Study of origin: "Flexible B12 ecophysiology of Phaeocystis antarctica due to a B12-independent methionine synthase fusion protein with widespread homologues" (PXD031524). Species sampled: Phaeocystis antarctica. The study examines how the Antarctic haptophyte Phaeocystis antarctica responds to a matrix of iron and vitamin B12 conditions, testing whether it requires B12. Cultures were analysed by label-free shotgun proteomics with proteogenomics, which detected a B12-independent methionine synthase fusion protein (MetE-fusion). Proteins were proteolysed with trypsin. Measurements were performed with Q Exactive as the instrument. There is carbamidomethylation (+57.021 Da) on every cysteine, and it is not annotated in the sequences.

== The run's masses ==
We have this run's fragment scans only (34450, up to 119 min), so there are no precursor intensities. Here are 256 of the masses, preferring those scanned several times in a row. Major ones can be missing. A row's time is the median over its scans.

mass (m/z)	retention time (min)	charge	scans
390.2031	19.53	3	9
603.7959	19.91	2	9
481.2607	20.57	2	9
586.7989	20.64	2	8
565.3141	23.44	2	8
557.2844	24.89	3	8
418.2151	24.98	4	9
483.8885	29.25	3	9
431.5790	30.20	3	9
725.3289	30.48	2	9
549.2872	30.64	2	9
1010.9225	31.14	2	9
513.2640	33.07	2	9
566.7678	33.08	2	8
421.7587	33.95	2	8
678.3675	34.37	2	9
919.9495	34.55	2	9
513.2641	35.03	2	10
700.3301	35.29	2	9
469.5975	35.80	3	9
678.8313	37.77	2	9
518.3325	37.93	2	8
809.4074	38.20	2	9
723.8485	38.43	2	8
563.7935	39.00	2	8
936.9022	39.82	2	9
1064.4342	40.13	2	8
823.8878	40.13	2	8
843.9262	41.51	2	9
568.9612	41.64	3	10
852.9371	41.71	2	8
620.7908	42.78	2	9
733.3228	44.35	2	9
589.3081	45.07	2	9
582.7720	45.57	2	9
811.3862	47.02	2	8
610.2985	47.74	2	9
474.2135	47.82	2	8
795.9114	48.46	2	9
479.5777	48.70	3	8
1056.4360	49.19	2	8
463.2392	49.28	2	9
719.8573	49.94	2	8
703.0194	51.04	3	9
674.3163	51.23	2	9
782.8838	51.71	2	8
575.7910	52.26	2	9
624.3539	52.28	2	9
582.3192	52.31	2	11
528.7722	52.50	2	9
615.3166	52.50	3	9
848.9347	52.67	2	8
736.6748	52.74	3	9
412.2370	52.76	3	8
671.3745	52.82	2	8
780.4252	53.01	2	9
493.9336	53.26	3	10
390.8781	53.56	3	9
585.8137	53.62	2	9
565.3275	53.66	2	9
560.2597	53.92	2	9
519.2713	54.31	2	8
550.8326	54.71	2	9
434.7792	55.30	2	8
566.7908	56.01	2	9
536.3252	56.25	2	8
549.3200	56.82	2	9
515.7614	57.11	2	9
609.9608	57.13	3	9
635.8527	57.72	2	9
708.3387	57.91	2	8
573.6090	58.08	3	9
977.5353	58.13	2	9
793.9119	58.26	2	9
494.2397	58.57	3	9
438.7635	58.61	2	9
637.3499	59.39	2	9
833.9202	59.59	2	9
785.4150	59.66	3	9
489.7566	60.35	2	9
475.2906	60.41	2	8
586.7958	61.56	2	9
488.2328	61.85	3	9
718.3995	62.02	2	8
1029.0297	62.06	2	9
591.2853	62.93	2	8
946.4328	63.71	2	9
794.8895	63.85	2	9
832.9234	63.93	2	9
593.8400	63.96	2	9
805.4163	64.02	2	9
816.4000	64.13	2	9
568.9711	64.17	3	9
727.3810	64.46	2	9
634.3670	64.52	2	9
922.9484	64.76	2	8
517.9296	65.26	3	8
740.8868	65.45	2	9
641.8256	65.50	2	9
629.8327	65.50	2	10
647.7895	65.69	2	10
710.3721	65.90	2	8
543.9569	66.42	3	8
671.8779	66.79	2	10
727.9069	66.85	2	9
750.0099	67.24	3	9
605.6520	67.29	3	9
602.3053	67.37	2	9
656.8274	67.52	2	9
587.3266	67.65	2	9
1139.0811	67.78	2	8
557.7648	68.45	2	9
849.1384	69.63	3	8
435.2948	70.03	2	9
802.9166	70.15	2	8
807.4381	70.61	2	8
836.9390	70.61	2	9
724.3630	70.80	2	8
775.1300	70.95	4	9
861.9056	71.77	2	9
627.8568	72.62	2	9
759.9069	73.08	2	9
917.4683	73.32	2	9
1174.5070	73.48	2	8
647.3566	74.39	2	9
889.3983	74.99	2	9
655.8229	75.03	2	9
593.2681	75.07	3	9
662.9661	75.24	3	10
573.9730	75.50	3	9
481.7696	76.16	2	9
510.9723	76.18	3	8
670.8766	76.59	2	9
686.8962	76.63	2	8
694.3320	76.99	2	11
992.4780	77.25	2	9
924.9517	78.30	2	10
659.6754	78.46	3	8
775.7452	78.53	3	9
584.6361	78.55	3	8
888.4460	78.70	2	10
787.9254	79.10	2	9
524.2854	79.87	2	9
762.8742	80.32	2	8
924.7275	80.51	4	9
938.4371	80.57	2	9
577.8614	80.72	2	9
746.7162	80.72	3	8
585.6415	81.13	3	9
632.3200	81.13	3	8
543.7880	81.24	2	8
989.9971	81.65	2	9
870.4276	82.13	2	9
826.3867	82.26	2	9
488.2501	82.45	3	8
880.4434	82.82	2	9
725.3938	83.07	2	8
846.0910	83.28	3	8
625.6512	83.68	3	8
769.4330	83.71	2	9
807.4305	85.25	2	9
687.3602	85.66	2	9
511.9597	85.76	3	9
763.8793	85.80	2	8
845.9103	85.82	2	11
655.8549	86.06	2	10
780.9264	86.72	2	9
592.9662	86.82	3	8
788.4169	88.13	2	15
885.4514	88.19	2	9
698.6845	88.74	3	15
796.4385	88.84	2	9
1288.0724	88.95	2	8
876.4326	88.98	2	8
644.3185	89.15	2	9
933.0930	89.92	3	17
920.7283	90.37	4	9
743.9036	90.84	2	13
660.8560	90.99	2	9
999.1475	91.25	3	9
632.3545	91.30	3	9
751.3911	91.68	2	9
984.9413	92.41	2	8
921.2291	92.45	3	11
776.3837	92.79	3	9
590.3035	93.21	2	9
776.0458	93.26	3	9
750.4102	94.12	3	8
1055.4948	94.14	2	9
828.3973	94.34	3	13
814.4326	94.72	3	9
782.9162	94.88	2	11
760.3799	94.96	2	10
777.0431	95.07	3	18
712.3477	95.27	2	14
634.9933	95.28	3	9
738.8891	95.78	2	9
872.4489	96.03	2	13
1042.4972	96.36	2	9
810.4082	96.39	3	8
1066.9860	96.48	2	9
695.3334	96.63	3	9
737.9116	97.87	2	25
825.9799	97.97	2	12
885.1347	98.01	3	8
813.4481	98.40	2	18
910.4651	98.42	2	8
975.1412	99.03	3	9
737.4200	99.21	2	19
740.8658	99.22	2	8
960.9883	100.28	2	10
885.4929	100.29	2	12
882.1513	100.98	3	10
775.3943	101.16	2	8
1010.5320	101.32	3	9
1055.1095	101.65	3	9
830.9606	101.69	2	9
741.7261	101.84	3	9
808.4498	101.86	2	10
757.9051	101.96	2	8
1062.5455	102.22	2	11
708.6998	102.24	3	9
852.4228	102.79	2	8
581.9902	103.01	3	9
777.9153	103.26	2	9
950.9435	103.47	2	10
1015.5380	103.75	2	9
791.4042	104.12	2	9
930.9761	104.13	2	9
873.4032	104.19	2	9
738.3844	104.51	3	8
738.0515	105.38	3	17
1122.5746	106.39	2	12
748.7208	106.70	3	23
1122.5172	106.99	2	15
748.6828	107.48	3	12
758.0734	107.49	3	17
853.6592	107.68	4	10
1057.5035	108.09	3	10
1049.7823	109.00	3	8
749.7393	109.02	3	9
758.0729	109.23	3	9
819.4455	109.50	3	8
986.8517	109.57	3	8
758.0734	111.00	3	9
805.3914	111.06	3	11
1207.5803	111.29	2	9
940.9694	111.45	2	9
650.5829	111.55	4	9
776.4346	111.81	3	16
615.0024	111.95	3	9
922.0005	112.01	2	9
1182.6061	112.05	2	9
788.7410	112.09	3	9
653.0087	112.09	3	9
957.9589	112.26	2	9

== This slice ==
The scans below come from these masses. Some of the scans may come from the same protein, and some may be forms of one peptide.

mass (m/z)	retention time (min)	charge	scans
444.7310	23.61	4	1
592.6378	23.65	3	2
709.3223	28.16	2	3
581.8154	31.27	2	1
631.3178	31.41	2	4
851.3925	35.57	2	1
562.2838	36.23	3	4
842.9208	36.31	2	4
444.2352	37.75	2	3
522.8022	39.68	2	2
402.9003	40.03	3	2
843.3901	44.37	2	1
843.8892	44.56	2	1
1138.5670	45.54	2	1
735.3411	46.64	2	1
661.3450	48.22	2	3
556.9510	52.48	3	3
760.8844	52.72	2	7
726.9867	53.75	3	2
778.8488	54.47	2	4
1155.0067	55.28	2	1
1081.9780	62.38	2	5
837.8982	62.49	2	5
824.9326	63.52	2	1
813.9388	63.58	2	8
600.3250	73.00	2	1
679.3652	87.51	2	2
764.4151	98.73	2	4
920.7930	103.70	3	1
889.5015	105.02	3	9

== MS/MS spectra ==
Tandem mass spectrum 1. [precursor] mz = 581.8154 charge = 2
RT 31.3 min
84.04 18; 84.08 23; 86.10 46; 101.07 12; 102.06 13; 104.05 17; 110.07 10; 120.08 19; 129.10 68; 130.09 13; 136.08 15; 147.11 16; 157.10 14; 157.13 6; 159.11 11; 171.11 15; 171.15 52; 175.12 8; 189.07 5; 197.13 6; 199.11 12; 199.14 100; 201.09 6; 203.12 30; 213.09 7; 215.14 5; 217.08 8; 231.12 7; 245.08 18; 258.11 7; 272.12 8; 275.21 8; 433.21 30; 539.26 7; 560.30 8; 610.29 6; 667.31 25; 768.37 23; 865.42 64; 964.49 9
Sequences that fit:
1) VVVPTGAGYSGR, high
Protein: ABC-2 type transporter transmembrane domain-containing protein (PANT1444_LOCUS17502, A0A7S0HWQ3)
Matched peaks: 175.12 = y1, 539.26 = y5, 610.29 = y6, 667.31 = y7, 768.37 = y8, 865.42 = y9, 433.21 = y9^2, 964.49 = y10, 199.14 = b2, 171.15 = a2, 171.11 = internal-PT-CO, 197.13 = internal-VP, 199.11 = internal-PT, 136.08 = Y immonium

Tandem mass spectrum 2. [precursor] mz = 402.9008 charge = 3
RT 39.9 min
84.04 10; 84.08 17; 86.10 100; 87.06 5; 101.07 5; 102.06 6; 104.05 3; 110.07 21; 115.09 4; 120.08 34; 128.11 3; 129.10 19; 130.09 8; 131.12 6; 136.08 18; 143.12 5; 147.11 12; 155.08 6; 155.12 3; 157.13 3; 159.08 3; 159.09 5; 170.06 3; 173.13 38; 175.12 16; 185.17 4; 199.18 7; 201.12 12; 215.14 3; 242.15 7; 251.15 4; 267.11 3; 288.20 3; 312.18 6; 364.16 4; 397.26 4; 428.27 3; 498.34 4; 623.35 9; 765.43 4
Sequences that fit:
1) SLLQAAPEHLK, high
Protein: Alpha/beta hydrolase (PANT1444_LOCUS3322, A0A7S0E5S1)
Matched peaks: 147.11 = y1, 397.26 = y3, 623.35 = y5, 312.18 = y5^2, 765.43 = y7, 201.12 = b2, 129.10 = y1-H2O, 130.09 = y1-NH3, 173.13 = a2, 242.15 = internal-LQ, 251.15 = internal-HL, 267.11 = internal-EH, 364.16 = internal-PEH, 84.04 = E-H2O immonium, 84.08 = K-NH3 immonium, 86.10 = L/I immonium, 101.07 = Q immonium, 102.06 = E immonium, 110.07 = H immonium

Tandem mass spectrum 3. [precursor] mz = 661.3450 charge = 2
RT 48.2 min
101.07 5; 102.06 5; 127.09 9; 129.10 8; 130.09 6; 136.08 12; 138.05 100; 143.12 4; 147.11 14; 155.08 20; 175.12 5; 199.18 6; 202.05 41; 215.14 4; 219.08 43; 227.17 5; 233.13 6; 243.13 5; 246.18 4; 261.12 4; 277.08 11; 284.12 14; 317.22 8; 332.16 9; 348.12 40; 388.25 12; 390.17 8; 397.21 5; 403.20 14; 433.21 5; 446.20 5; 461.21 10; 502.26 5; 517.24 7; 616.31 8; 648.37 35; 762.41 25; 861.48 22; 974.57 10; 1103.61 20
Sequences that fit:
1) AM[Oxidation]ELVNPYAAVK, high
Protein: Large ribosomal subunit protein uL4 C-terminal domain-containing protein (PANT1444_LOCUS7470, A0A7S0EDW9)
Matched peaks: 147.11 = y1, 246.18 = y2, 317.22 = y3, 388.25 = y4, 648.37 = y6, 762.41 = y7, 861.48 = y8, 974.57 = y9, 1103.61 = y10, 219.08 = b2, 348.12 = b3, 461.21 = b4, 129.10 = y1-H2O, 130.09 = y1-NH3, 155.08 = b2-CH4SO, 284.12 = b3-CH4SO, 397.21 = b4-CH4SO, 433.21 = a4, 215.14 = internal-EL-CO, 233.13 = internal-PY-CO, 243.13 = internal-EL, 261.12 = internal-PY, 277.08 = internal-M[Oxidation]E, 332.16 = internal-PYA, 390.17 = internal-M[Oxidation]EL, 403.20 = internal-PYAA, 446.20 = internal-NPYA, 502.26 = internal-PYAAV, 102.06 = E immonium, 136.08 = Y immonium

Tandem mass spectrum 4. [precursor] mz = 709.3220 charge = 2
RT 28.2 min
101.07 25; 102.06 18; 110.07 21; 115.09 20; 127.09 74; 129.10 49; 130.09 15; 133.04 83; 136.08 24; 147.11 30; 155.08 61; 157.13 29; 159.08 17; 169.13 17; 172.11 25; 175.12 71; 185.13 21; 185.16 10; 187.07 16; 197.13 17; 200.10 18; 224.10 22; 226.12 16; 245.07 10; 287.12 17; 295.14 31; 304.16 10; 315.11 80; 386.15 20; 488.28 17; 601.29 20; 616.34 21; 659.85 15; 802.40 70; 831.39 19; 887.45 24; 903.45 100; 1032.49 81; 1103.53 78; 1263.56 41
Sequences that fit:
1) GPCAETGEQALER, high
Protein: ABC-2 type transporter transmembrane domain-containing protein (PANT1444_LOCUS17502, A0A7S0HWQ3)
Matched peaks: 175.12 = y1, 304.16 = y2, 488.28 = y4, 616.34 = y5, 802.40 = y7, 903.45 = y8, 1032.49 = y9, 1103.53 = y10, 1263.56 = y11, 155.08 = b2, 315.11 = b3, 386.15 = b4, 127.09 = a2, 287.12 = a3, 157.13 = internal-AL-CO, 159.08 = internal-TG, 172.11 = internal-QA-CO, 185.13 = internal-AL, 187.07 = internal-GE, 200.10 = internal-QA, 101.07 = Q immonium, 102.06 = E immonium, 133.04 = C(cam) immonium

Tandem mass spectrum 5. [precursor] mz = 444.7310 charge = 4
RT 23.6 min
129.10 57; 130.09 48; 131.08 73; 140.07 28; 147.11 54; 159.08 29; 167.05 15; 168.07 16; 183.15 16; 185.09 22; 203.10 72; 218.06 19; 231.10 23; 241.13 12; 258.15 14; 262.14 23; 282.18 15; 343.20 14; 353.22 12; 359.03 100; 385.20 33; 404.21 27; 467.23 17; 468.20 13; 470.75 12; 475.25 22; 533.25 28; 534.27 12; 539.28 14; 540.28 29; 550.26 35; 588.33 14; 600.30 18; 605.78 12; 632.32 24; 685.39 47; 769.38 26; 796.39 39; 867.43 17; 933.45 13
Sequences that fit:
1) SATRPSPAADHPLAAADK, high
Protein: RRM domain-containing protein (PANT1444_LOCUS8732, A0A7S0EIV0)
Matched peaks: 147.11 = y1, 262.14 = y2, 404.21 = y4, 475.25 = y5, 588.33 = y6, 685.39 = y7, 343.20 = y7^2, 540.28 = y11^2, 632.32 = y13^2, 159.08 = b2, 600.30 = b6, 129.10 = y1-H2O, 130.09 = y1-NH3, 131.08 = a2, 282.18 = internal-PLA, 353.22 = internal-PLAA, 539.28 = internal-PLAAAD

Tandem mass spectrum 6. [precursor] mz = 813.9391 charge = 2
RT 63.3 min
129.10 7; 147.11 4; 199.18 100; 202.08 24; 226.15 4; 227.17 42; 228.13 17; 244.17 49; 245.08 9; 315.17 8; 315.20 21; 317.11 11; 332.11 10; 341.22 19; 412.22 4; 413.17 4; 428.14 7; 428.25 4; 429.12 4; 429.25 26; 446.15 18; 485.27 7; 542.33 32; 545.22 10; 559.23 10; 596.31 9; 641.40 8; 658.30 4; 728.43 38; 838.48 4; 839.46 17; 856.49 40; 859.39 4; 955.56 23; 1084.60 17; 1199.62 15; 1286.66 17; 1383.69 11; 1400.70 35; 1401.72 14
Sequences that fit:
1) IINSDEVQSVLNAPK, high
Protein: Large ribosomal subunit protein uL4 C-terminal domain-containing protein (PANT1444_LOCUS7470, A0A7S0EDW9)
Matched peaks: 147.11 = y1, 244.17 = y2, 315.20 = y3, 429.25 = y4, 542.33 = y5, 641.40 = y6, 728.43 = y7, 856.49 = y8, 955.56 = y9, 1084.60 = y10, 1199.62 = y11, 1286.66 = y12, 1400.70 = y13, 227.17 = b2, 341.22 = b3, 428.25 = b4, 129.10 = y1-H2O, 226.15 = y2-H2O, 412.22 = y4-NH3, 838.48 = y8-H2O, 839.46 = y8-NH3, 199.18 = a2, 202.08 = internal-NS, 228.13 = internal-IN, 245.08 = internal-DE, 315.17 = internal-INS, 317.11 = internal-NSD, 332.11 = internal-SDE, 446.15 = internal-NSDE

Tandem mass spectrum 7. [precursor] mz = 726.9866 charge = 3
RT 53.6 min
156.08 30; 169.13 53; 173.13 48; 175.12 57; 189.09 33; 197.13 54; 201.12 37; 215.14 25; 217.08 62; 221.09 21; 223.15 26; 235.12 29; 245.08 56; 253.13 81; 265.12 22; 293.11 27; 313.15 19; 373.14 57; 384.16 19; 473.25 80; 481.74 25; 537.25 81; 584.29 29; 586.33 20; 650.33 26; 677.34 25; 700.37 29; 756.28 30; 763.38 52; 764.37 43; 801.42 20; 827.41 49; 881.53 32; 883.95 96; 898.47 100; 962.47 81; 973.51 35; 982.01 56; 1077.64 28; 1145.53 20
Sequences that fit:
1) DEQYGYITSCPTNLGTGM[Oxidation]R, fairly high
Protein: Phosphagen kinase C-terminal domain-containing protein (PANT1444_LOCUS3469, A0A6T7PQ97)
Matched peaks: 175.12 = y1, 537.25 = y5, 650.33 = y6, 764.37 = y7, 962.47 = y9, 481.74 = y9^2, 245.08 = b2, 373.14 = b3, 756.28 = b6, 473.25 = y5-CH4SO, 586.33 = y6-CH4SO, 700.37 = y7-CH4SO, 801.42 = y8-CH4SO, 898.47 = y9-CH4SO, 1145.53 = y11-CH4SO, 217.08 = a2, 313.15 = internal-PTN, 384.16 = internal-YGY

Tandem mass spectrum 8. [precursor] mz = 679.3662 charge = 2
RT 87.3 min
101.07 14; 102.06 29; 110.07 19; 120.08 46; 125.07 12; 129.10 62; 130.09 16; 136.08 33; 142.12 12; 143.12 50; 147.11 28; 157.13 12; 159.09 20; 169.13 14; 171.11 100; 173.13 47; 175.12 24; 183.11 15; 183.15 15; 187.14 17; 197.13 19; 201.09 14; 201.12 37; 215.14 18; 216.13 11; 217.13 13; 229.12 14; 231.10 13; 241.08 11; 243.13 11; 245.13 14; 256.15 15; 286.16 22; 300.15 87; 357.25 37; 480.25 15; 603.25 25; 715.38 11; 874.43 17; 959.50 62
Sequences that fit:
1) VAEVPFGWDPIK, fairly high
Protein: Uncharacterized protein (PANT1444_LOCUS7932, A0A7S0HI29)
Matched peaks: 147.11 = y1, 357.25 = y3, 715.38 = y6, 959.50 = y8, 480.25 = y8^2, 171.11 = b2, 300.15 = b3, 129.10 = y1-H2O, 130.09 = y1-NH3, 143.12 = a2, 169.13 = internal-VP-CO, 197.13 = internal-VP, 201.09 = internal-AE, 201.12 = internal-EV-CO, 217.13 = internal-PF-CO, 229.12 = internal-EV, 245.13 = internal-PF, 603.25 = internal-PFGWD, 102.06 = E immonium, 120.08 = F immonium, 159.09 = W immonium

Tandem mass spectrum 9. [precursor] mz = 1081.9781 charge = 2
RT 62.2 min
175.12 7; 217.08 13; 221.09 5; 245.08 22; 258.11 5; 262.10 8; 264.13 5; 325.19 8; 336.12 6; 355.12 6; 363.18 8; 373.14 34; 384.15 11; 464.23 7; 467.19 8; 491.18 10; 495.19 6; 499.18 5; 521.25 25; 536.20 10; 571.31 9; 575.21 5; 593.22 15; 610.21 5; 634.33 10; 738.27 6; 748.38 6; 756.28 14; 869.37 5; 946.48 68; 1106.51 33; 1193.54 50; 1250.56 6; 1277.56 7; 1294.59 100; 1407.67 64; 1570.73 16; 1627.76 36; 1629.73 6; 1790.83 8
Relative to scan 7, this peptide measures about 16.00 Da lighter. Recurring here: that scan's b2, b3, b6 and y1. Shifted by that mass: that scan's y5 to 521.25, y6 to 634.33, y7 to 748.38, y9 to 946.48.
Sequences that fit:
1) DEQYGYITSCPTNLGTGMR, high
Protein: Phosphagen kinase C-terminal domain-containing protein (PANT1444_LOCUS3469, A0A6T7PQ97)
Matched peaks: 175.12 = y1, 363.18 = y3, 464.23 = y4, 521.25 = y5, 634.33 = y6, 748.38 = y7, 946.48 = y9, 1106.51 = y10, 1193.54 = y11, 1294.59 = y12, 1407.67 = y13, 1570.73 = y14, 1627.76 = y15, 1790.83 = y16, 245.08 = b2, 373.14 = b3, 536.20 = b4, 593.22 = b5, 756.28 = b6, 869.37 = b7, 1277.56 = y12-NH3, 355.12 = b3-H2O, 575.21 = b5-H2O, 738.27 = b6-H2O, 217.08 = a2, 221.09 = internal-YG, 258.11 = internal-EQ, 384.15 = internal-YGY

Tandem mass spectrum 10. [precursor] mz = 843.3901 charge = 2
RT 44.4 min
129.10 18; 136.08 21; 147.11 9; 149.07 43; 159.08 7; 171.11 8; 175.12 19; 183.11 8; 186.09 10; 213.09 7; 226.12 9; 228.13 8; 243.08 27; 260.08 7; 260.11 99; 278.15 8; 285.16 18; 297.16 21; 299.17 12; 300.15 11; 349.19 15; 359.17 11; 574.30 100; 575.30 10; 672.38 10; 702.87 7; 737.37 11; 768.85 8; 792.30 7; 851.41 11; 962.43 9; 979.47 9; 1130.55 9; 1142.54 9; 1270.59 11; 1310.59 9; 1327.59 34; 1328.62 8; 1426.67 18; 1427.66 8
Sequences that fit:
1) MQVGQYQNYPQAMK, high
Protein: Mitochondrial carrier protein (PANT1444_LOCUS21626, A0A7S0I611)
Matched peaks: 147.11 = y1, 278.15 = y2, 349.19 = y3, 574.30 = y5, 737.37 = y6, 851.41 = y7, 979.47 = y8, 1142.54 = y9, 1270.59 = y10, 1327.59 = y11, 1426.67 = y12, 260.11 = b2, 359.17 = b3, 129.10 = y1-H2O, 962.43 = y8-NH3, 1310.59 = y11-NH3, 243.08 = b2-NH3, 186.09 = internal-GQ, 226.12 = internal-PQ, 228.13 = internal-QV, 285.16 = internal-QVG, 297.16 = internal-PQA, 136.08 = Y immonium

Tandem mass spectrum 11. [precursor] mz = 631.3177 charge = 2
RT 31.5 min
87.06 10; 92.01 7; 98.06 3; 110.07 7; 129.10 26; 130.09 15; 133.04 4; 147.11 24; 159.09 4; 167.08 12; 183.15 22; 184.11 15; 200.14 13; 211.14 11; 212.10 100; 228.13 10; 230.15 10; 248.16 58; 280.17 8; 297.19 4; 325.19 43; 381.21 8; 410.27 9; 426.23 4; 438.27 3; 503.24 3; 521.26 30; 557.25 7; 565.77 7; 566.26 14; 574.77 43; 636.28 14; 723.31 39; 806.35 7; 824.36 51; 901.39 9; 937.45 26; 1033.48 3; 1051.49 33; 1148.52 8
Sequences that fit:
1) IPNLTSDGTDTK, high
Protein: Phosphagen kinase C-terminal domain-containing protein (PANT1444_LOCUS3469, A0A6T7PQ97)
Matched peaks: 147.11 = y1, 248.16 = y2, 521.26 = y5, 636.28 = y6, 723.31 = y7, 824.36 = y8, 937.45 = y9, 1051.49 = y10, 574.77 = y11^2, 211.14 = b2, 325.19 = b3, 438.27 = b4, 129.10 = y1-H2O, 130.09 = y1-NH3, 230.15 = y2-H2O, 503.24 = y5-H2O, 806.35 = y8-H2O, 1033.48 = y10-H2O, 565.77 = y11-H2O^2, 566.26 = y11-NH3^2, 183.15 = a2, 297.19 = a3, 410.27 = a4, 184.11 = internal-PN-CO, 200.14 = internal-NL-CO, 212.10 = internal-PN, 228.13 = internal-NL, 426.23 = internal-PNLT, 87.06 = N immonium

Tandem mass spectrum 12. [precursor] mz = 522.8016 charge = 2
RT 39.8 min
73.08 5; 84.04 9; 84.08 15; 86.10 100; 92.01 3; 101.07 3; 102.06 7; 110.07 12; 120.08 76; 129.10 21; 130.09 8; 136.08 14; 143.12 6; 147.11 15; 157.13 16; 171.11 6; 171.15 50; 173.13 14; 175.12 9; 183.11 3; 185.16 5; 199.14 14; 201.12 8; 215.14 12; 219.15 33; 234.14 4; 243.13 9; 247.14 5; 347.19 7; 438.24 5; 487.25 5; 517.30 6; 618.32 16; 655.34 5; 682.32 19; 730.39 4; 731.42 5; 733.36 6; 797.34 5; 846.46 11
Sequences that fit:
1) VVDTLGLAEK, high
Protein: Uncharacterized protein (PANT1444_LOCUS10620, A0A7S0HPG0)
Matched peaks: 147.11 = y1, 347.19 = y3, 517.30 = y5, 846.46 = y8, 199.14 = b2, 129.10 = y1-H2O, 130.09 = y1-NH3, 171.15 = a2, 84.04 = E-H2O immonium, 84.08 = K-NH3 immonium, 86.10 = L/I immonium, 102.06 = E immonium

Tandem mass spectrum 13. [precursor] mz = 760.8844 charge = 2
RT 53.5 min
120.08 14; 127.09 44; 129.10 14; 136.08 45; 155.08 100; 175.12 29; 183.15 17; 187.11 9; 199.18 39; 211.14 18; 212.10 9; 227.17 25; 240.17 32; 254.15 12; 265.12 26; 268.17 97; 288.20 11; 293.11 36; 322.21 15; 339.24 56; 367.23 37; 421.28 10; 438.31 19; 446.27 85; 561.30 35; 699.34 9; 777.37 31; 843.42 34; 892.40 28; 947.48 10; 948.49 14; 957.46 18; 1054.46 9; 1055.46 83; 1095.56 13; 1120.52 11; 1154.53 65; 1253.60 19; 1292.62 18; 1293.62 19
Sequences that fit:
1) GPLVVYDTDN[Deamidated]GITR, high
Protein: Large ribosomal subunit protein uL4 C-terminal domain-containing protein (PANT1444_LOCUS7470, A0A7S0EDW9)
Matched peaks: 175.12 = y1, 446.27 = y4, 561.30 = y5, 777.37 = y7, 892.40 = y8, 1055.46 = y9, 1154.53 = y10, 1253.60 = y11, 155.08 = b2, 268.17 = b3, 367.23 = b4, 127.09 = a2, 240.17 = a3, 339.24 = a4, 183.15 = internal-PL-CO, 211.14 = internal-PL, 136.08 = Y immonium

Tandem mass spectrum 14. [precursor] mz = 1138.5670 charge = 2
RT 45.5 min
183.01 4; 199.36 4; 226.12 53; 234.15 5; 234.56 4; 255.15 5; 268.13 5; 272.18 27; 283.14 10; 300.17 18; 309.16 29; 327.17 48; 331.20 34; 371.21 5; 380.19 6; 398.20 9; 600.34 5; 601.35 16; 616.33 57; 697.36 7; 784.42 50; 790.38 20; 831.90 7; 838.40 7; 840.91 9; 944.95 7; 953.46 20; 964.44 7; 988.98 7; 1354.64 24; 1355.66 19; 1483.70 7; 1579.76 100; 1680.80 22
Sequences that fit:
1) WIAPQTPGAGGTPEEPAPSTPSK, fairly high
Protein: PCI domain-containing protein (PANT1444_LOCUS991, A0A7S0DX25)
Matched peaks: 234.15 = y2, 331.20 = y3, 616.33 = y6, 784.42 = y8, 1354.64 = y14, 1579.76 = y17, 790.38 = y17^2, 1680.80 = y18, 840.91 = y18^2, 953.46 = y20^2, 988.98 = y21^2, 300.17 = b2, 371.21 = b3, 697.36 = b6, 831.90 = y18-H2O^2, 944.95 = y20-NH3^2, 272.18 = a2, 226.12 = internal-PQ, 283.14 = internal-PGAG, 309.16 = internal-PQT-H2O, 327.17 = internal-PQT, 398.20 = internal-APQT

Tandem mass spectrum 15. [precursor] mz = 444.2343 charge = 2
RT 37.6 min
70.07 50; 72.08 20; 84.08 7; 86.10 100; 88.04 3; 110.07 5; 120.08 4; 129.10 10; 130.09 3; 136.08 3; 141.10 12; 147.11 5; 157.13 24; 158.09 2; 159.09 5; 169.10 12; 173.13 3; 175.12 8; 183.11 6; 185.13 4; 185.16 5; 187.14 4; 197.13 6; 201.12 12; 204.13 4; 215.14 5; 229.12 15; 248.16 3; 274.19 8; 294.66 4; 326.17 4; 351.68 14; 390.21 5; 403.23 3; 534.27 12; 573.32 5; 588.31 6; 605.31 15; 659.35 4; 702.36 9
Sequences that fit: no confident match

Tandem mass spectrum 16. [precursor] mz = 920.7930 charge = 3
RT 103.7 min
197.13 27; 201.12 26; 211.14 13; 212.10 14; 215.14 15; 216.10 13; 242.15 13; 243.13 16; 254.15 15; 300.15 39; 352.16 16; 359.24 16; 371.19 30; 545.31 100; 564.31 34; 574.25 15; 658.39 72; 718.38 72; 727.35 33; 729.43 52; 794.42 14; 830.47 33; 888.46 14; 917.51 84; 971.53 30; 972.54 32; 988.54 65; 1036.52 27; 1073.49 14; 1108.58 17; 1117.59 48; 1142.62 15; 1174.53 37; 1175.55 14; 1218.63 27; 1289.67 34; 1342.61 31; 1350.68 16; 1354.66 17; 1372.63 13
Sequences that fit:
1) LEGAPVDFDETPTVATEASTALGEALR, high
Protein: Uncharacterized protein (PANT1444_LOCUS9774, A0A7S0HNB6)
Matched peaks: 359.24 = y3, 545.31 = y5, 658.39 = y6, 729.43 = y7, 830.47 = y8, 917.51 = y9, 988.54 = y10, 1117.59 = y11, 1218.63 = y12, 1289.67 = y13, 243.13 = b2, 300.15 = b3, 371.19 = b4, 1073.49 = b10, 1174.53 = b11, 1372.63 = b13, 971.53 = y10-NH3, 215.14 = a2, 197.13 = internal-PV, 201.12 = internal-TV, 242.15 = internal-ALG, 574.25 = internal-PVDFD, 972.54 = y10-NH3 iso1

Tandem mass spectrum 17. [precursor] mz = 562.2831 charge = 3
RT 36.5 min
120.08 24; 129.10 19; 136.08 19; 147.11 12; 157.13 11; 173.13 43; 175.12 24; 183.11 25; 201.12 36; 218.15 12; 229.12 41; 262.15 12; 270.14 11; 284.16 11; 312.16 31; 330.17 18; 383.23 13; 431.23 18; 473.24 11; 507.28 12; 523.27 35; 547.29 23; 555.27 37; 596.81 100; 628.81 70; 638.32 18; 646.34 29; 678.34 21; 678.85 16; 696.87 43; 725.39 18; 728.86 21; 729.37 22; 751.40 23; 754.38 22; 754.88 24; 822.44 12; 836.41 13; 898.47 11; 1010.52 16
Sequences that fit:
1) LDTVFGTM[Oxidation]TRPSSTR, fairly high
Protein: Large ribosomal subunit protein uL4 C-terminal domain-containing protein (PANT1444_LOCUS7470, A0A7S0EDW9)
Matched peaks: 175.12 = y1, 547.29 = y5, 555.27 = y10^2, 628.81 = y11^2, 678.34 = y12^2, 728.86 = y13^2, 229.12 = b2, 330.17 = b3, 523.27 = y10-CH4SO^2, 596.81 = y11-CH4SO^2, 646.34 = y12-CH4SO^2, 696.87 = y13-CH4SO^2, 312.16 = b3-H2O, 201.12 = a2, 120.08 = F immonium, 729.37 = y13^2 iso1

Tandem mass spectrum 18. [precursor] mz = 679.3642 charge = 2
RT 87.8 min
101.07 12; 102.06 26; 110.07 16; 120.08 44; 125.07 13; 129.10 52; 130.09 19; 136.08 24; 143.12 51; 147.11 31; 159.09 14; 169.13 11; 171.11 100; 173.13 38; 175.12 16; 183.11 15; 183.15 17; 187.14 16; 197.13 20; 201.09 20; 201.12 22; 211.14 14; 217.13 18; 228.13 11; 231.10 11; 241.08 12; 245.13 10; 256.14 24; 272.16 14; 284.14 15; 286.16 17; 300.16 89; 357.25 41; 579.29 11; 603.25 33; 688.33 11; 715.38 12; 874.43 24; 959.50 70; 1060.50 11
The same precursor as scan 8. The peaks in common include scan 8's b2, b3, y1, y3, y6 and y8.
Sequences that fit:
1) VAEVPFGWDPIK, high
Protein: Uncharacterized protein (PANT1444_LOCUS7932, A0A7S0HI29)
Matched peaks: 147.11 = y1, 357.25 = y3, 715.38 = y6, 959.50 = y8, 171.11 = b2, 300.16 = b3, 129.10 = y1-H2O, 130.09 = y1-NH3, 143.12 = a2, 272.16 = a3, 169.13 = internal-VP-CO, 183.15 = internal-PI-CO, 197.13 = internal-VP, 201.09 = internal-AE, 211.14 = internal-PI, 217.13 = internal-PF-CO, 245.13 = internal-PF, 603.25 = internal-PFGWD, 102.06 = E immonium, 120.08 = F immonium, 159.09 = W immonium

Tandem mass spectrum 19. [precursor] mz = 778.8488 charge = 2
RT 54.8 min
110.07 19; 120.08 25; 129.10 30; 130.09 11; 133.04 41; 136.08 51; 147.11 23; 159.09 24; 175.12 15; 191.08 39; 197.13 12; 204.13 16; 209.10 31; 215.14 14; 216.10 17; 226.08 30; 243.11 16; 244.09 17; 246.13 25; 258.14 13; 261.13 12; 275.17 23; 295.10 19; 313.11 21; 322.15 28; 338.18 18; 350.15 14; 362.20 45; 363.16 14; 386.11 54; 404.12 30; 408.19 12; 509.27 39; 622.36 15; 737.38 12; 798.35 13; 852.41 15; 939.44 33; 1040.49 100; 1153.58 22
Sequences that fit:
1) YWEDQENAMLAGK selected as M+2, low
Protein: Alpha/beta hydrolase (PANT1444_LOCUS3322, A0A7S0E5S1), if the peptide is right
Matched peaks: 147.11 = y1, 204.13 = y2, 275.17 = y3, 350.15 = b2, 129.10 = y1-H2O, 130.09 = y1-NH3, 258.14 = y3-NH3, 322.15 = a2, 136.08 = Y immonium, 159.09 = W immonium

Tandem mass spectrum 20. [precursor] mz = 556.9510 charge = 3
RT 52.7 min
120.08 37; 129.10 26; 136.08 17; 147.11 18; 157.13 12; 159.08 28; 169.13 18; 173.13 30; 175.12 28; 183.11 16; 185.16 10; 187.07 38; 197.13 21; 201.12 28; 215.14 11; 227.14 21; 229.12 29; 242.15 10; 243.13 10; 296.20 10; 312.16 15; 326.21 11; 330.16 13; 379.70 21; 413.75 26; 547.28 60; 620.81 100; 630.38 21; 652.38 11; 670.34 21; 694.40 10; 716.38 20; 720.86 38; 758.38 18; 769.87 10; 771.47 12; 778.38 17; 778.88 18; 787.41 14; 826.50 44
Relative to scan 17, this peptide measures about 16.00 Da lighter. The peaks in common include that scan's b2, b3, y1 and y5. Moved by the same mass, divided by the ion's charge: scan 17's y11^2 to 620.81, y12^2 to 670.34, y13^2 to 720.86.
Sequences that fit:
1) LDTVFGTMTRPSSTR, fairly high
Protein: Large ribosomal subunit protein uL4 C-terminal domain-containing protein (PANT1444_LOCUS7470, A0A7S0EDW9)
Matched peaks: 175.12 = y1, 547.28 = y5, 620.81 = y11^2, 670.34 = y12^2, 720.86 = y13^2, 778.38 = y14^2, 229.12 = b2, 330.16 = b3, 787.41 = y7-NH3, 312.16 = b3-H2O, 201.12 = a2, 159.08 = internal-GT, 120.08 = F immonium, 778.88 = y14^2 iso1

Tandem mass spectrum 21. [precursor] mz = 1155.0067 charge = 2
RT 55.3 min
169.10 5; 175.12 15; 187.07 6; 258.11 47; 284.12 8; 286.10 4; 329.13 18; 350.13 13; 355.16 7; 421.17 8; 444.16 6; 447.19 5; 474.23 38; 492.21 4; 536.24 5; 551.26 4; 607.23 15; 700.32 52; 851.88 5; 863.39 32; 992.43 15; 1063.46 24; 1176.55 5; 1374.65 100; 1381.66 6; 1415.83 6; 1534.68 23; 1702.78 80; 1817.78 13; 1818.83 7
Sequences that fit:
1) ADAAYDPACPTLAEYPEPSDR, high
Protein: Uncharacterized protein (PANT1444_LOCUS10620, A0A7S0HPG0)
Matched peaks: 175.12 = y1, 474.23 = y4, 700.32 = y6, 863.39 = y7, 992.43 = y8, 1063.46 = y9, 1176.55 = y10, 1374.65 = y12, 1534.68 = y13, 1702.78 = y15, 851.88 = y15^2, 1817.78 = y16, 187.07 = b2, 258.11 = b3, 492.21 = b5, 607.23 = b6, 169.10 = internal-PA, 284.12 = internal-DPA, 329.13 = internal-PAC, 350.13 = internal-AYD, 421.17 = internal-DAAY, 447.19 = internal-AYDP

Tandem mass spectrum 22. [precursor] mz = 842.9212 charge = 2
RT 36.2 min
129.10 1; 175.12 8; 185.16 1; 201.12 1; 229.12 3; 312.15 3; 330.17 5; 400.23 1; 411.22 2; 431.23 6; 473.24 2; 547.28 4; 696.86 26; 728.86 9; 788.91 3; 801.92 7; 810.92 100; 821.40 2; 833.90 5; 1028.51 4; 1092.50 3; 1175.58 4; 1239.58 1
Same neutral mass as scan 17, at another charge and at about the same time. The peaks in common include scan 17's b2, b3, y1, y5 and y13^2.
Sequences that fit:
1) LDTVFGTM[Oxidation]TRPSSTR, fairly high
Protein: Large ribosomal subunit protein uL4 C-terminal domain-containing protein (PANT1444_LOCUS7470, A0A7S0EDW9)
Matched peaks: 175.12 = y1, 547.28 = y5, 728.86 = y13^2, 229.12 = b2, 330.17 = b3, 1092.50 = y10-NH3, 1239.58 = y11-NH3, 696.86 = y13-CH4SO^2, 312.15 = b3-H2O, 411.22 = b4-H2O, 201.12 = a2, 810.92 = parent-CH4SO^2

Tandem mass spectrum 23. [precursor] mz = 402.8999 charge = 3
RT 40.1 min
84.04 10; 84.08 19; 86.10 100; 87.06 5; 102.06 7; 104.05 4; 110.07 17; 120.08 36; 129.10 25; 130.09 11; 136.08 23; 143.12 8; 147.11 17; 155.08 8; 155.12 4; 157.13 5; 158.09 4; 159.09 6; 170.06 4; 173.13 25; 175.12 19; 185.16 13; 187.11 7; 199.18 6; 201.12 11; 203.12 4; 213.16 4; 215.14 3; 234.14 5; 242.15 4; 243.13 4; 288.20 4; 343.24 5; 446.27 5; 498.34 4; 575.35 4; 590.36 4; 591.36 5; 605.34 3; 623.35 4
The same precursor as scan 2 and at about the same time. Recurring here: scan 2's b2, y1 and y5.
Sequences that fit:
1) SLLQAAPEHLK, fairly high
Protein: Alpha/beta hydrolase (PANT1444_LOCUS3322, A0A7S0E5S1)
Matched peaks: 147.11 = y1, 623.35 = y5, 201.12 = b2, 129.10 = y1-H2O, 130.09 = y1-NH3, 605.34 = y5-H2O, 173.13 = a2, 242.15 = internal-LQ, 84.04 = E-H2O immonium, 84.08 = K-NH3 immonium, 86.10 = L/I immonium, 102.06 = E immonium, 110.07 = H immonium

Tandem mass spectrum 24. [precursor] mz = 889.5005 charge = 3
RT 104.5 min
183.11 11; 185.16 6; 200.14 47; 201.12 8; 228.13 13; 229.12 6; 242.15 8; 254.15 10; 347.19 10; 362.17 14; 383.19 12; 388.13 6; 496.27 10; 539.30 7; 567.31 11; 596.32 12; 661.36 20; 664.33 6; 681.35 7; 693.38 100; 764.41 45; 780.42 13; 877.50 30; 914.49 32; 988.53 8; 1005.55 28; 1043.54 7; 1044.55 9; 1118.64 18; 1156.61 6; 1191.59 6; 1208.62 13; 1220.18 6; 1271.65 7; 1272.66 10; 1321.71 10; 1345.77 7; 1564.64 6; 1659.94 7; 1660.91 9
Sequences that fit:
1) NIPGVELANVNSLNLLQLAPGGHLGR, fairly high
Protein: Large ribosomal subunit protein uL4 C-terminal domain-containing protein (PANT1444_LOCUS7470, A0A7S0EDW9)
Matched peaks: 539.30 = y5, 596.32 = y6, 693.38 = y7, 347.19 = y7^2, 764.41 = y8, 877.50 = y9, 1005.55 = y10, 1118.64 = y11, 1345.77 = y13, 1659.94 = y16, 1220.18 = y24^2, 228.13 = b2, 1208.62 = b12, 1321.71 = b13, 988.53 = y10-NH3, 1191.59 = b12-NH3, 200.14 = a2, 183.11 = internal-SL-H2O, 201.12 = internal-SL, 229.12 = internal-VE, 242.15 = internal-LQ, 254.15 = internal-PGV, 383.19 = internal-PGVE, 496.27 = internal-PGVEL, 567.31 = internal-PGVELA

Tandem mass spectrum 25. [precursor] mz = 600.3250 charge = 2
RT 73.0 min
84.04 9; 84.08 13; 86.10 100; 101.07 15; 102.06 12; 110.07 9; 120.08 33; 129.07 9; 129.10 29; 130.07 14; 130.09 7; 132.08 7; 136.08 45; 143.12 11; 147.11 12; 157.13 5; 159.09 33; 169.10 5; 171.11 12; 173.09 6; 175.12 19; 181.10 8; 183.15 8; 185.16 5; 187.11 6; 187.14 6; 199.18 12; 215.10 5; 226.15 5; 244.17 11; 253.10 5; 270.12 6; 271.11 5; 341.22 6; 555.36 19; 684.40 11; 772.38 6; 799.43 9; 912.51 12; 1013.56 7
Sequences that fit:
1) WTLDEPAVLR, high
Protein: Cysteinyl-tRNA synthetase class Ia DALR domain-containing protein (PANT1444_LOCUS11979, A0A7S0HN94)
Matched peaks: 175.12 = y1, 555.36 = y5, 684.40 = y6, 799.43 = y7, 912.51 = y8, 1013.56 = y9, 270.12 = b2-H2O, 84.04 = E-H2O immonium, 86.10 = L/I immonium, 102.06 = E immonium, 159.09 = W immonium

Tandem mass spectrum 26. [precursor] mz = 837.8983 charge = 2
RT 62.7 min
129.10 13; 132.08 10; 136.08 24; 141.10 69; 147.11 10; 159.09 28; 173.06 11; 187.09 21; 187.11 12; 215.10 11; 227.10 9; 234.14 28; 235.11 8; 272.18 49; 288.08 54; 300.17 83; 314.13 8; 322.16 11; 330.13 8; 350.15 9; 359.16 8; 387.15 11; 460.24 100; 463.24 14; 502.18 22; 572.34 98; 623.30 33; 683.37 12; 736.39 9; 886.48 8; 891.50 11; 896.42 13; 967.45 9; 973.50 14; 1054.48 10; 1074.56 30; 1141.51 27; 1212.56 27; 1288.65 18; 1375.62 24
Sequences that fit:
1) DGDVDVTSWQPGSLAK, fairly high
Protein: Uncharacterized protein (PANT1444_LOCUS10620, A0A7S0HPG0)
Matched peaks: 147.11 = y1, 572.34 = y6, 886.48 = y8, 973.50 = y9, 1074.56 = y10, 1288.65 = y12, 173.06 = b2, 288.08 = b3, 387.15 = b4, 502.18 = b5, 129.10 = y1-H2O, 683.37 = y7-NH3, 359.16 = a4, 330.13 = internal-DVD, 159.09 = W immonium

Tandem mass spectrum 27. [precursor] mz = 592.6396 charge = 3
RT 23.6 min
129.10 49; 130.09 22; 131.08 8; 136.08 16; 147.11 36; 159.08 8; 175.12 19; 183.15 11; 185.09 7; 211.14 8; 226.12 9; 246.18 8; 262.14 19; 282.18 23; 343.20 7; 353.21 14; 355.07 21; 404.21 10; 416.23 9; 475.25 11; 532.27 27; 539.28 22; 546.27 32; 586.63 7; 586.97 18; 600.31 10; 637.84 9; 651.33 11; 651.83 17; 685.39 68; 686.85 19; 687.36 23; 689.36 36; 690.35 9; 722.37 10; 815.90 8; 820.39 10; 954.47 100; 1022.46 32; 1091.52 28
Same neutral mass as scan 5, at another charge and at about the same time. Shared peaks include scan 5's b2, b6, y1, y2, y4, y5, y7 and y7^2.
Sequences that fit:
1) SATRPSPAADHPLAAADK, high
Protein: RRM domain-containing protein (PANT1444_LOCUS8732, A0A7S0EIV0)
Matched peaks: 147.11 = y1, 262.14 = y2, 404.21 = y4, 475.25 = y5, 685.39 = y7, 343.20 = y7^2, 159.08 = b2, 416.23 = b4, 600.31 = b6, 954.47 = b10, 1091.52 = b11, 546.27 = b11^2, 651.33 = b13^2, 686.85 = b14^2, 722.37 = b15^2, 129.10 = y1-H2O, 130.09 = y1-NH3, 131.08 = a2, 586.63 = parent-H2O^3, 586.97 = parent-NH3^3, 183.15 = internal-PL-CO, 185.09 = internal-PS, 211.14 = internal-PL, 282.18 = internal-PLA, 539.28 = internal-PLAAAD, 687.36 = b14^2 iso1

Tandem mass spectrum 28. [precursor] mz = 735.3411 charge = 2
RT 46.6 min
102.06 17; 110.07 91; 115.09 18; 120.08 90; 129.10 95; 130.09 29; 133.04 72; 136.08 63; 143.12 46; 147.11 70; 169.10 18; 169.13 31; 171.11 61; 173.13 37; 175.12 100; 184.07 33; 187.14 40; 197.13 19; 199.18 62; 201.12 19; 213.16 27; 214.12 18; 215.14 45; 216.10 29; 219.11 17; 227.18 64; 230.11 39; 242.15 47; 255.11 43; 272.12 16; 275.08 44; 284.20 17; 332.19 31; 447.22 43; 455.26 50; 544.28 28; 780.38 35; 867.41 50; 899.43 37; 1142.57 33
Sequences that fit:
1) GGCASGLSGYIDNAK, fairly high
Protein: Zinc transporter ZIP11 (PANT1444_LOCUS4189, A0A7S0HAC2)
Matched peaks: 147.11 = y1, 332.19 = y3, 447.22 = y4, 780.38 = y7, 867.41 = y8, 275.08 = b3, 129.10 = y1-H2O, 130.09 = y1-NH3, 201.12 = y2-NH3, 216.10 = internal-ASG, 133.04 = C(cam) immonium, 136.08 = Y immonium

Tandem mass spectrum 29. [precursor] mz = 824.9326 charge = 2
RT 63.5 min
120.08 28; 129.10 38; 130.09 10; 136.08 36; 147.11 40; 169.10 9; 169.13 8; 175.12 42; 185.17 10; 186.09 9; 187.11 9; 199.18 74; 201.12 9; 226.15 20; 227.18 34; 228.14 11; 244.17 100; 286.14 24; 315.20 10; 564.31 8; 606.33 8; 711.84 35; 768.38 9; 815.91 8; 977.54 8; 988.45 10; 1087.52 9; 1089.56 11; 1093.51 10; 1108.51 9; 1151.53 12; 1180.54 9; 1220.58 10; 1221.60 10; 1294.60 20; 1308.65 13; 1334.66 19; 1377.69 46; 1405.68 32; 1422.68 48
Sequences that fit: unknown

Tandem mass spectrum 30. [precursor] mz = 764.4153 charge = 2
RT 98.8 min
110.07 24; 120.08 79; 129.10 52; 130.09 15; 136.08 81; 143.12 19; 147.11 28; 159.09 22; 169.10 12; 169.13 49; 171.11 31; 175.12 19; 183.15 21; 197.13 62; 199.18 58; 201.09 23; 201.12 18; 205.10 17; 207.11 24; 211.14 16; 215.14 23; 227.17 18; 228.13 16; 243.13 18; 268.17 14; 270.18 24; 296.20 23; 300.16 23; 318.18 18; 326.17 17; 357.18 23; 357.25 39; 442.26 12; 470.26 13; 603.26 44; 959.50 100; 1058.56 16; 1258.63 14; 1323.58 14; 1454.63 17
Against scan 8, the neutral mass is about 170.10 Da heavier. Recurring here: scan 8's y1, y3 and y8. Shifted by that mass: that scan's b3 to 470.26 (b5 here).
Sequences that fit:
1) LGVAEVPFGWDPIK, fairly high
Protein: Uncharacterized protein (PANT1444_LOCUS7932, A0A7S0HI29)
Matched peaks: 147.11 = y1, 357.25 = y3, 959.50 = y8, 1058.56 = y9, 1258.63 = y11, 171.11 = b2, 270.18 = b3, 470.26 = b5, 129.10 = y1-H2O, 130.09 = y1-NH3, 143.12 = a2, 442.26 = a5, 228.13 = internal-GVA, 300.16 = internal-VAE, 326.17 = internal-EVP, 357.18 = internal-GVAE, 603.26 = internal-PFGWD, 120.08 = F immonium, 159.09 = W immonium

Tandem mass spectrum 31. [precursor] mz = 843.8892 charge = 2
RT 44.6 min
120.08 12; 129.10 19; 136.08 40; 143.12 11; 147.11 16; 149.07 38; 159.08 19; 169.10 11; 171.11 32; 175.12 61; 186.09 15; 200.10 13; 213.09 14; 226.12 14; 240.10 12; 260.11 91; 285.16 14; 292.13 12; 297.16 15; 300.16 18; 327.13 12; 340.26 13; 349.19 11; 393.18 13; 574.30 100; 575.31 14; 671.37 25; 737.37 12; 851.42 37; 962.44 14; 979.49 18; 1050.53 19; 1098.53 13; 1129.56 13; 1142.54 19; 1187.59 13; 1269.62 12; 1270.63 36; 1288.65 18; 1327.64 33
Sequences that fit:
1) MQVGQYQNYPQAMK selected as M+1, fairly high
Protein: Mitochondrial carrier protein (PANT1444_LOCUS21626, A0A7S0I611)
Matched peaks: 147.11 = y1, 349.19 = y3, 574.30 = y5, 737.37 = y6, 851.42 = y7, 979.49 = y8, 1142.54 = y9, 1327.64 = y11, 260.11 = b2, 129.10 = y1-H2O, 962.44 = y8-NH3, 285.16 = internal-QVG, 297.16 = internal-PQA, 136.08 = Y immonium

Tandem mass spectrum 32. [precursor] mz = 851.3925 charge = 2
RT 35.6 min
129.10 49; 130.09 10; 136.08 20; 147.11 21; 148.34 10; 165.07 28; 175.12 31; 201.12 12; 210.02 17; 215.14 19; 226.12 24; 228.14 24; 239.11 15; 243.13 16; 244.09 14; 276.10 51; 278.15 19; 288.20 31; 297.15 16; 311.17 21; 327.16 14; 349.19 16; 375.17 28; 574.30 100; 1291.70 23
Against scan 10, this peptide measures about 16.00 Da heavier. The peaks in common include scan 10's y1, y2, y3 and y5. Shifted by that mass: that scan's b3 to 375.17.
Sequences that fit:
1) M[Oxidation]QVGQYQNYPQAMK, fairly high
Protein: Mitochondrial carrier protein (PANT1444_LOCUS21626, A0A7S0I611)
Matched peaks: 147.11 = y1, 278.15 = y2, 349.19 = y3, 574.30 = y5, 276.10 = b2, 375.17 = b3, 129.10 = y1-H2O, 130.09 = y1-NH3, 311.17 = b3-CH4SO, 226.12 = internal-PQ, 228.14 = internal-QV, 297.15 = internal-PQA, 136.08 = Y immonium

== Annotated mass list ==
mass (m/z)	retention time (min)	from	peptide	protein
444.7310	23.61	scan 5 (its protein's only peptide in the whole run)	SATRPSPAADHPLAAADK	RRM domain-containing protein (A0A7S0EIV0) (rests on one peptide)
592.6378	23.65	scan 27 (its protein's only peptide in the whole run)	SATRPSPAADHPLAAADK	RRM domain-containing protein (A0A7S0EIV0) (rests on one peptide)
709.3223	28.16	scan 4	GPCAETGEQALER	ABC-2 type transporter transmembrane domain-containing protein (A0A7S0HWQ3)
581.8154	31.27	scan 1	VVVPTGAGYSGR	ABC-2 type transporter transmembrane domain-containing protein (A0A7S0HWQ3)
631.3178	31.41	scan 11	IPNLTSDGTDTK	Phosphagen kinase C-terminal domain-containing protein (A0A6T7PQ97)
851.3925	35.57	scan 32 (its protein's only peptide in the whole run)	M[Oxidation]QVGQYQNYPQAMK	Mitochondrial carrier protein (A0A7S0I611) (rests on one peptide)
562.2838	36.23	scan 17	LDTVFGTM[Oxidation]TRPSSTR	Large ribosomal subunit protein uL4 C-terminal domain-containing protein (A0A7S0EDW9)
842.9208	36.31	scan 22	LDTVFGTM[Oxidation]TRPSSTR	Large ribosomal subunit protein uL4 C-terminal domain-containing protein (A0A7S0EDW9)
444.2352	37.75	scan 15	unassigned	-
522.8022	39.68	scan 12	VVDTLGLAEK	Uncharacterized protein (A0A7S0HPG0)
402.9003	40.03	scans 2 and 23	SLLQAAPEHLK	Alpha/beta hydrolase (A0A7S0E5S1)
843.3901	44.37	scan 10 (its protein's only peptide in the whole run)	MQVGQYQNYPQAMK	Mitochondrial carrier protein (A0A7S0I611) (rests on one peptide)
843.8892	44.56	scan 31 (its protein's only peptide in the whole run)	MQVGQYQNYPQAMK selected as M+1	Mitochondrial carrier protein (A0A7S0I611) (rests on one peptide)
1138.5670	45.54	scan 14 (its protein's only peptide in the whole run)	WIAPQTPGAGGTPEEPAPSTPSK	PCI domain-containing protein (A0A7S0DX25) (rests on one peptide)
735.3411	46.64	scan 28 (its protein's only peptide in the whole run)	GGCASGLSGYIDNAK	Zinc transporter ZIP11 (A0A7S0HAC2) (rests on one peptide)
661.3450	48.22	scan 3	AM[Oxidation]ELVNPYAAVK	Large ribosomal subunit protein uL4 C-terminal domain-containing protein (A0A7S0EDW9)
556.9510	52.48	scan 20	LDTVFGTMTRPSSTR	Large ribosomal subunit protein uL4 C-terminal domain-containing protein (A0A7S0EDW9)
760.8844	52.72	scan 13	GPLVVYDTDN[Deamidated]GITR	Large ribosomal subunit protein uL4 C-terminal domain-containing protein (A0A7S0EDW9)
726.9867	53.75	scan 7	DEQYGYITSCPTNLGTGM[Oxidation]R	Phosphagen kinase C-terminal domain-containing protein (A0A6T7PQ97)
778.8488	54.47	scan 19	YWEDQENAMLAGK selected as M+2 (uncertain)	Alpha/beta hydrolase (A0A7S0E5S1), if the peptide is right
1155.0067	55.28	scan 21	ADAAYDPACPTLAEYPEPSDR	Uncharacterized protein (A0A7S0HPG0)
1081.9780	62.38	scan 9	DEQYGYITSCPTNLGTGMR	Phosphagen kinase C-terminal domain-containing protein (A0A6T7PQ97)
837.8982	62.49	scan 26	DGDVDVTSWQPGSLAK	Uncharacterized protein (A0A7S0HPG0)
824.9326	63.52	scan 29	unassigned	-
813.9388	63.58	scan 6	IINSDEVQSVLNAPK	Large ribosomal subunit protein uL4 C-terminal domain-containing protein (A0A7S0EDW9)
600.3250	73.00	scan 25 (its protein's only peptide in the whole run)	WTLDEPAVLR	Cysteinyl-tRNA synthetase class Ia DALR domain-containing protein (A0A7S0HN94) (rests on one peptide)
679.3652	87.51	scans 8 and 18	VAEVPFGWDPIK	Uncharacterized protein (A0A7S0HI29)
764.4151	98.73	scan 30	LGVAEVPFGWDPIK	Uncharacterized protein (A0A7S0HI29)
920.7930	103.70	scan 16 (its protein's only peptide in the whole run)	LEGAPVDFDETPTVATEASTALGEALR	Uncharacterized protein (A0A7S0HNB6) (rests on one peptide)
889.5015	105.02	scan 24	NIPGVELANVNSLNLLQLAPGGHLGR	Large ribosomal subunit protein uL4 C-terminal domain-containing protein (A0A7S0EDW9)

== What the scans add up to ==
- Scans 1 and 4: 2 peptides of ABC-2 type transporter transmembrane domain-containing protein (PANT1444_LOCUS17502, A0A7S0HWQ3). These scans cover residues 229-241 and 291-302 of its 303 residues.
- Scans 3, 6, 13, 17, 20, 22 and 24: 5 peptides of Large ribosomal subunit protein uL4 C-terminal domain-containing protein (PANT1444_LOCUS7470, A0A7S0EDW9). These scans cover residues 204-217, 221-246, 258-272, 294-308 and 326-337 of its 387 residues.
- Scans 7, 9 and 11: 2 peptides of Phosphagen kinase C-terminal domain-containing protein (PANT1444_LOCUS3469, A0A6T7PQ97). These scans cover residues 6-24 and 31-42 of its 106 residues.
- Scans 8, 18 and 30: 2 peptides of Uncharacterized protein (PANT1444_LOCUS7932, A0A7S0HI29). These scans cover residues 167-180 of its 281 residues.
- Scans 12, 21 and 26: 3 peptides of Uncharacterized protein (PANT1444_LOCUS10620, A0A7S0HPG0). These scans cover residues 55-80 and 160-180 of its 190 residues.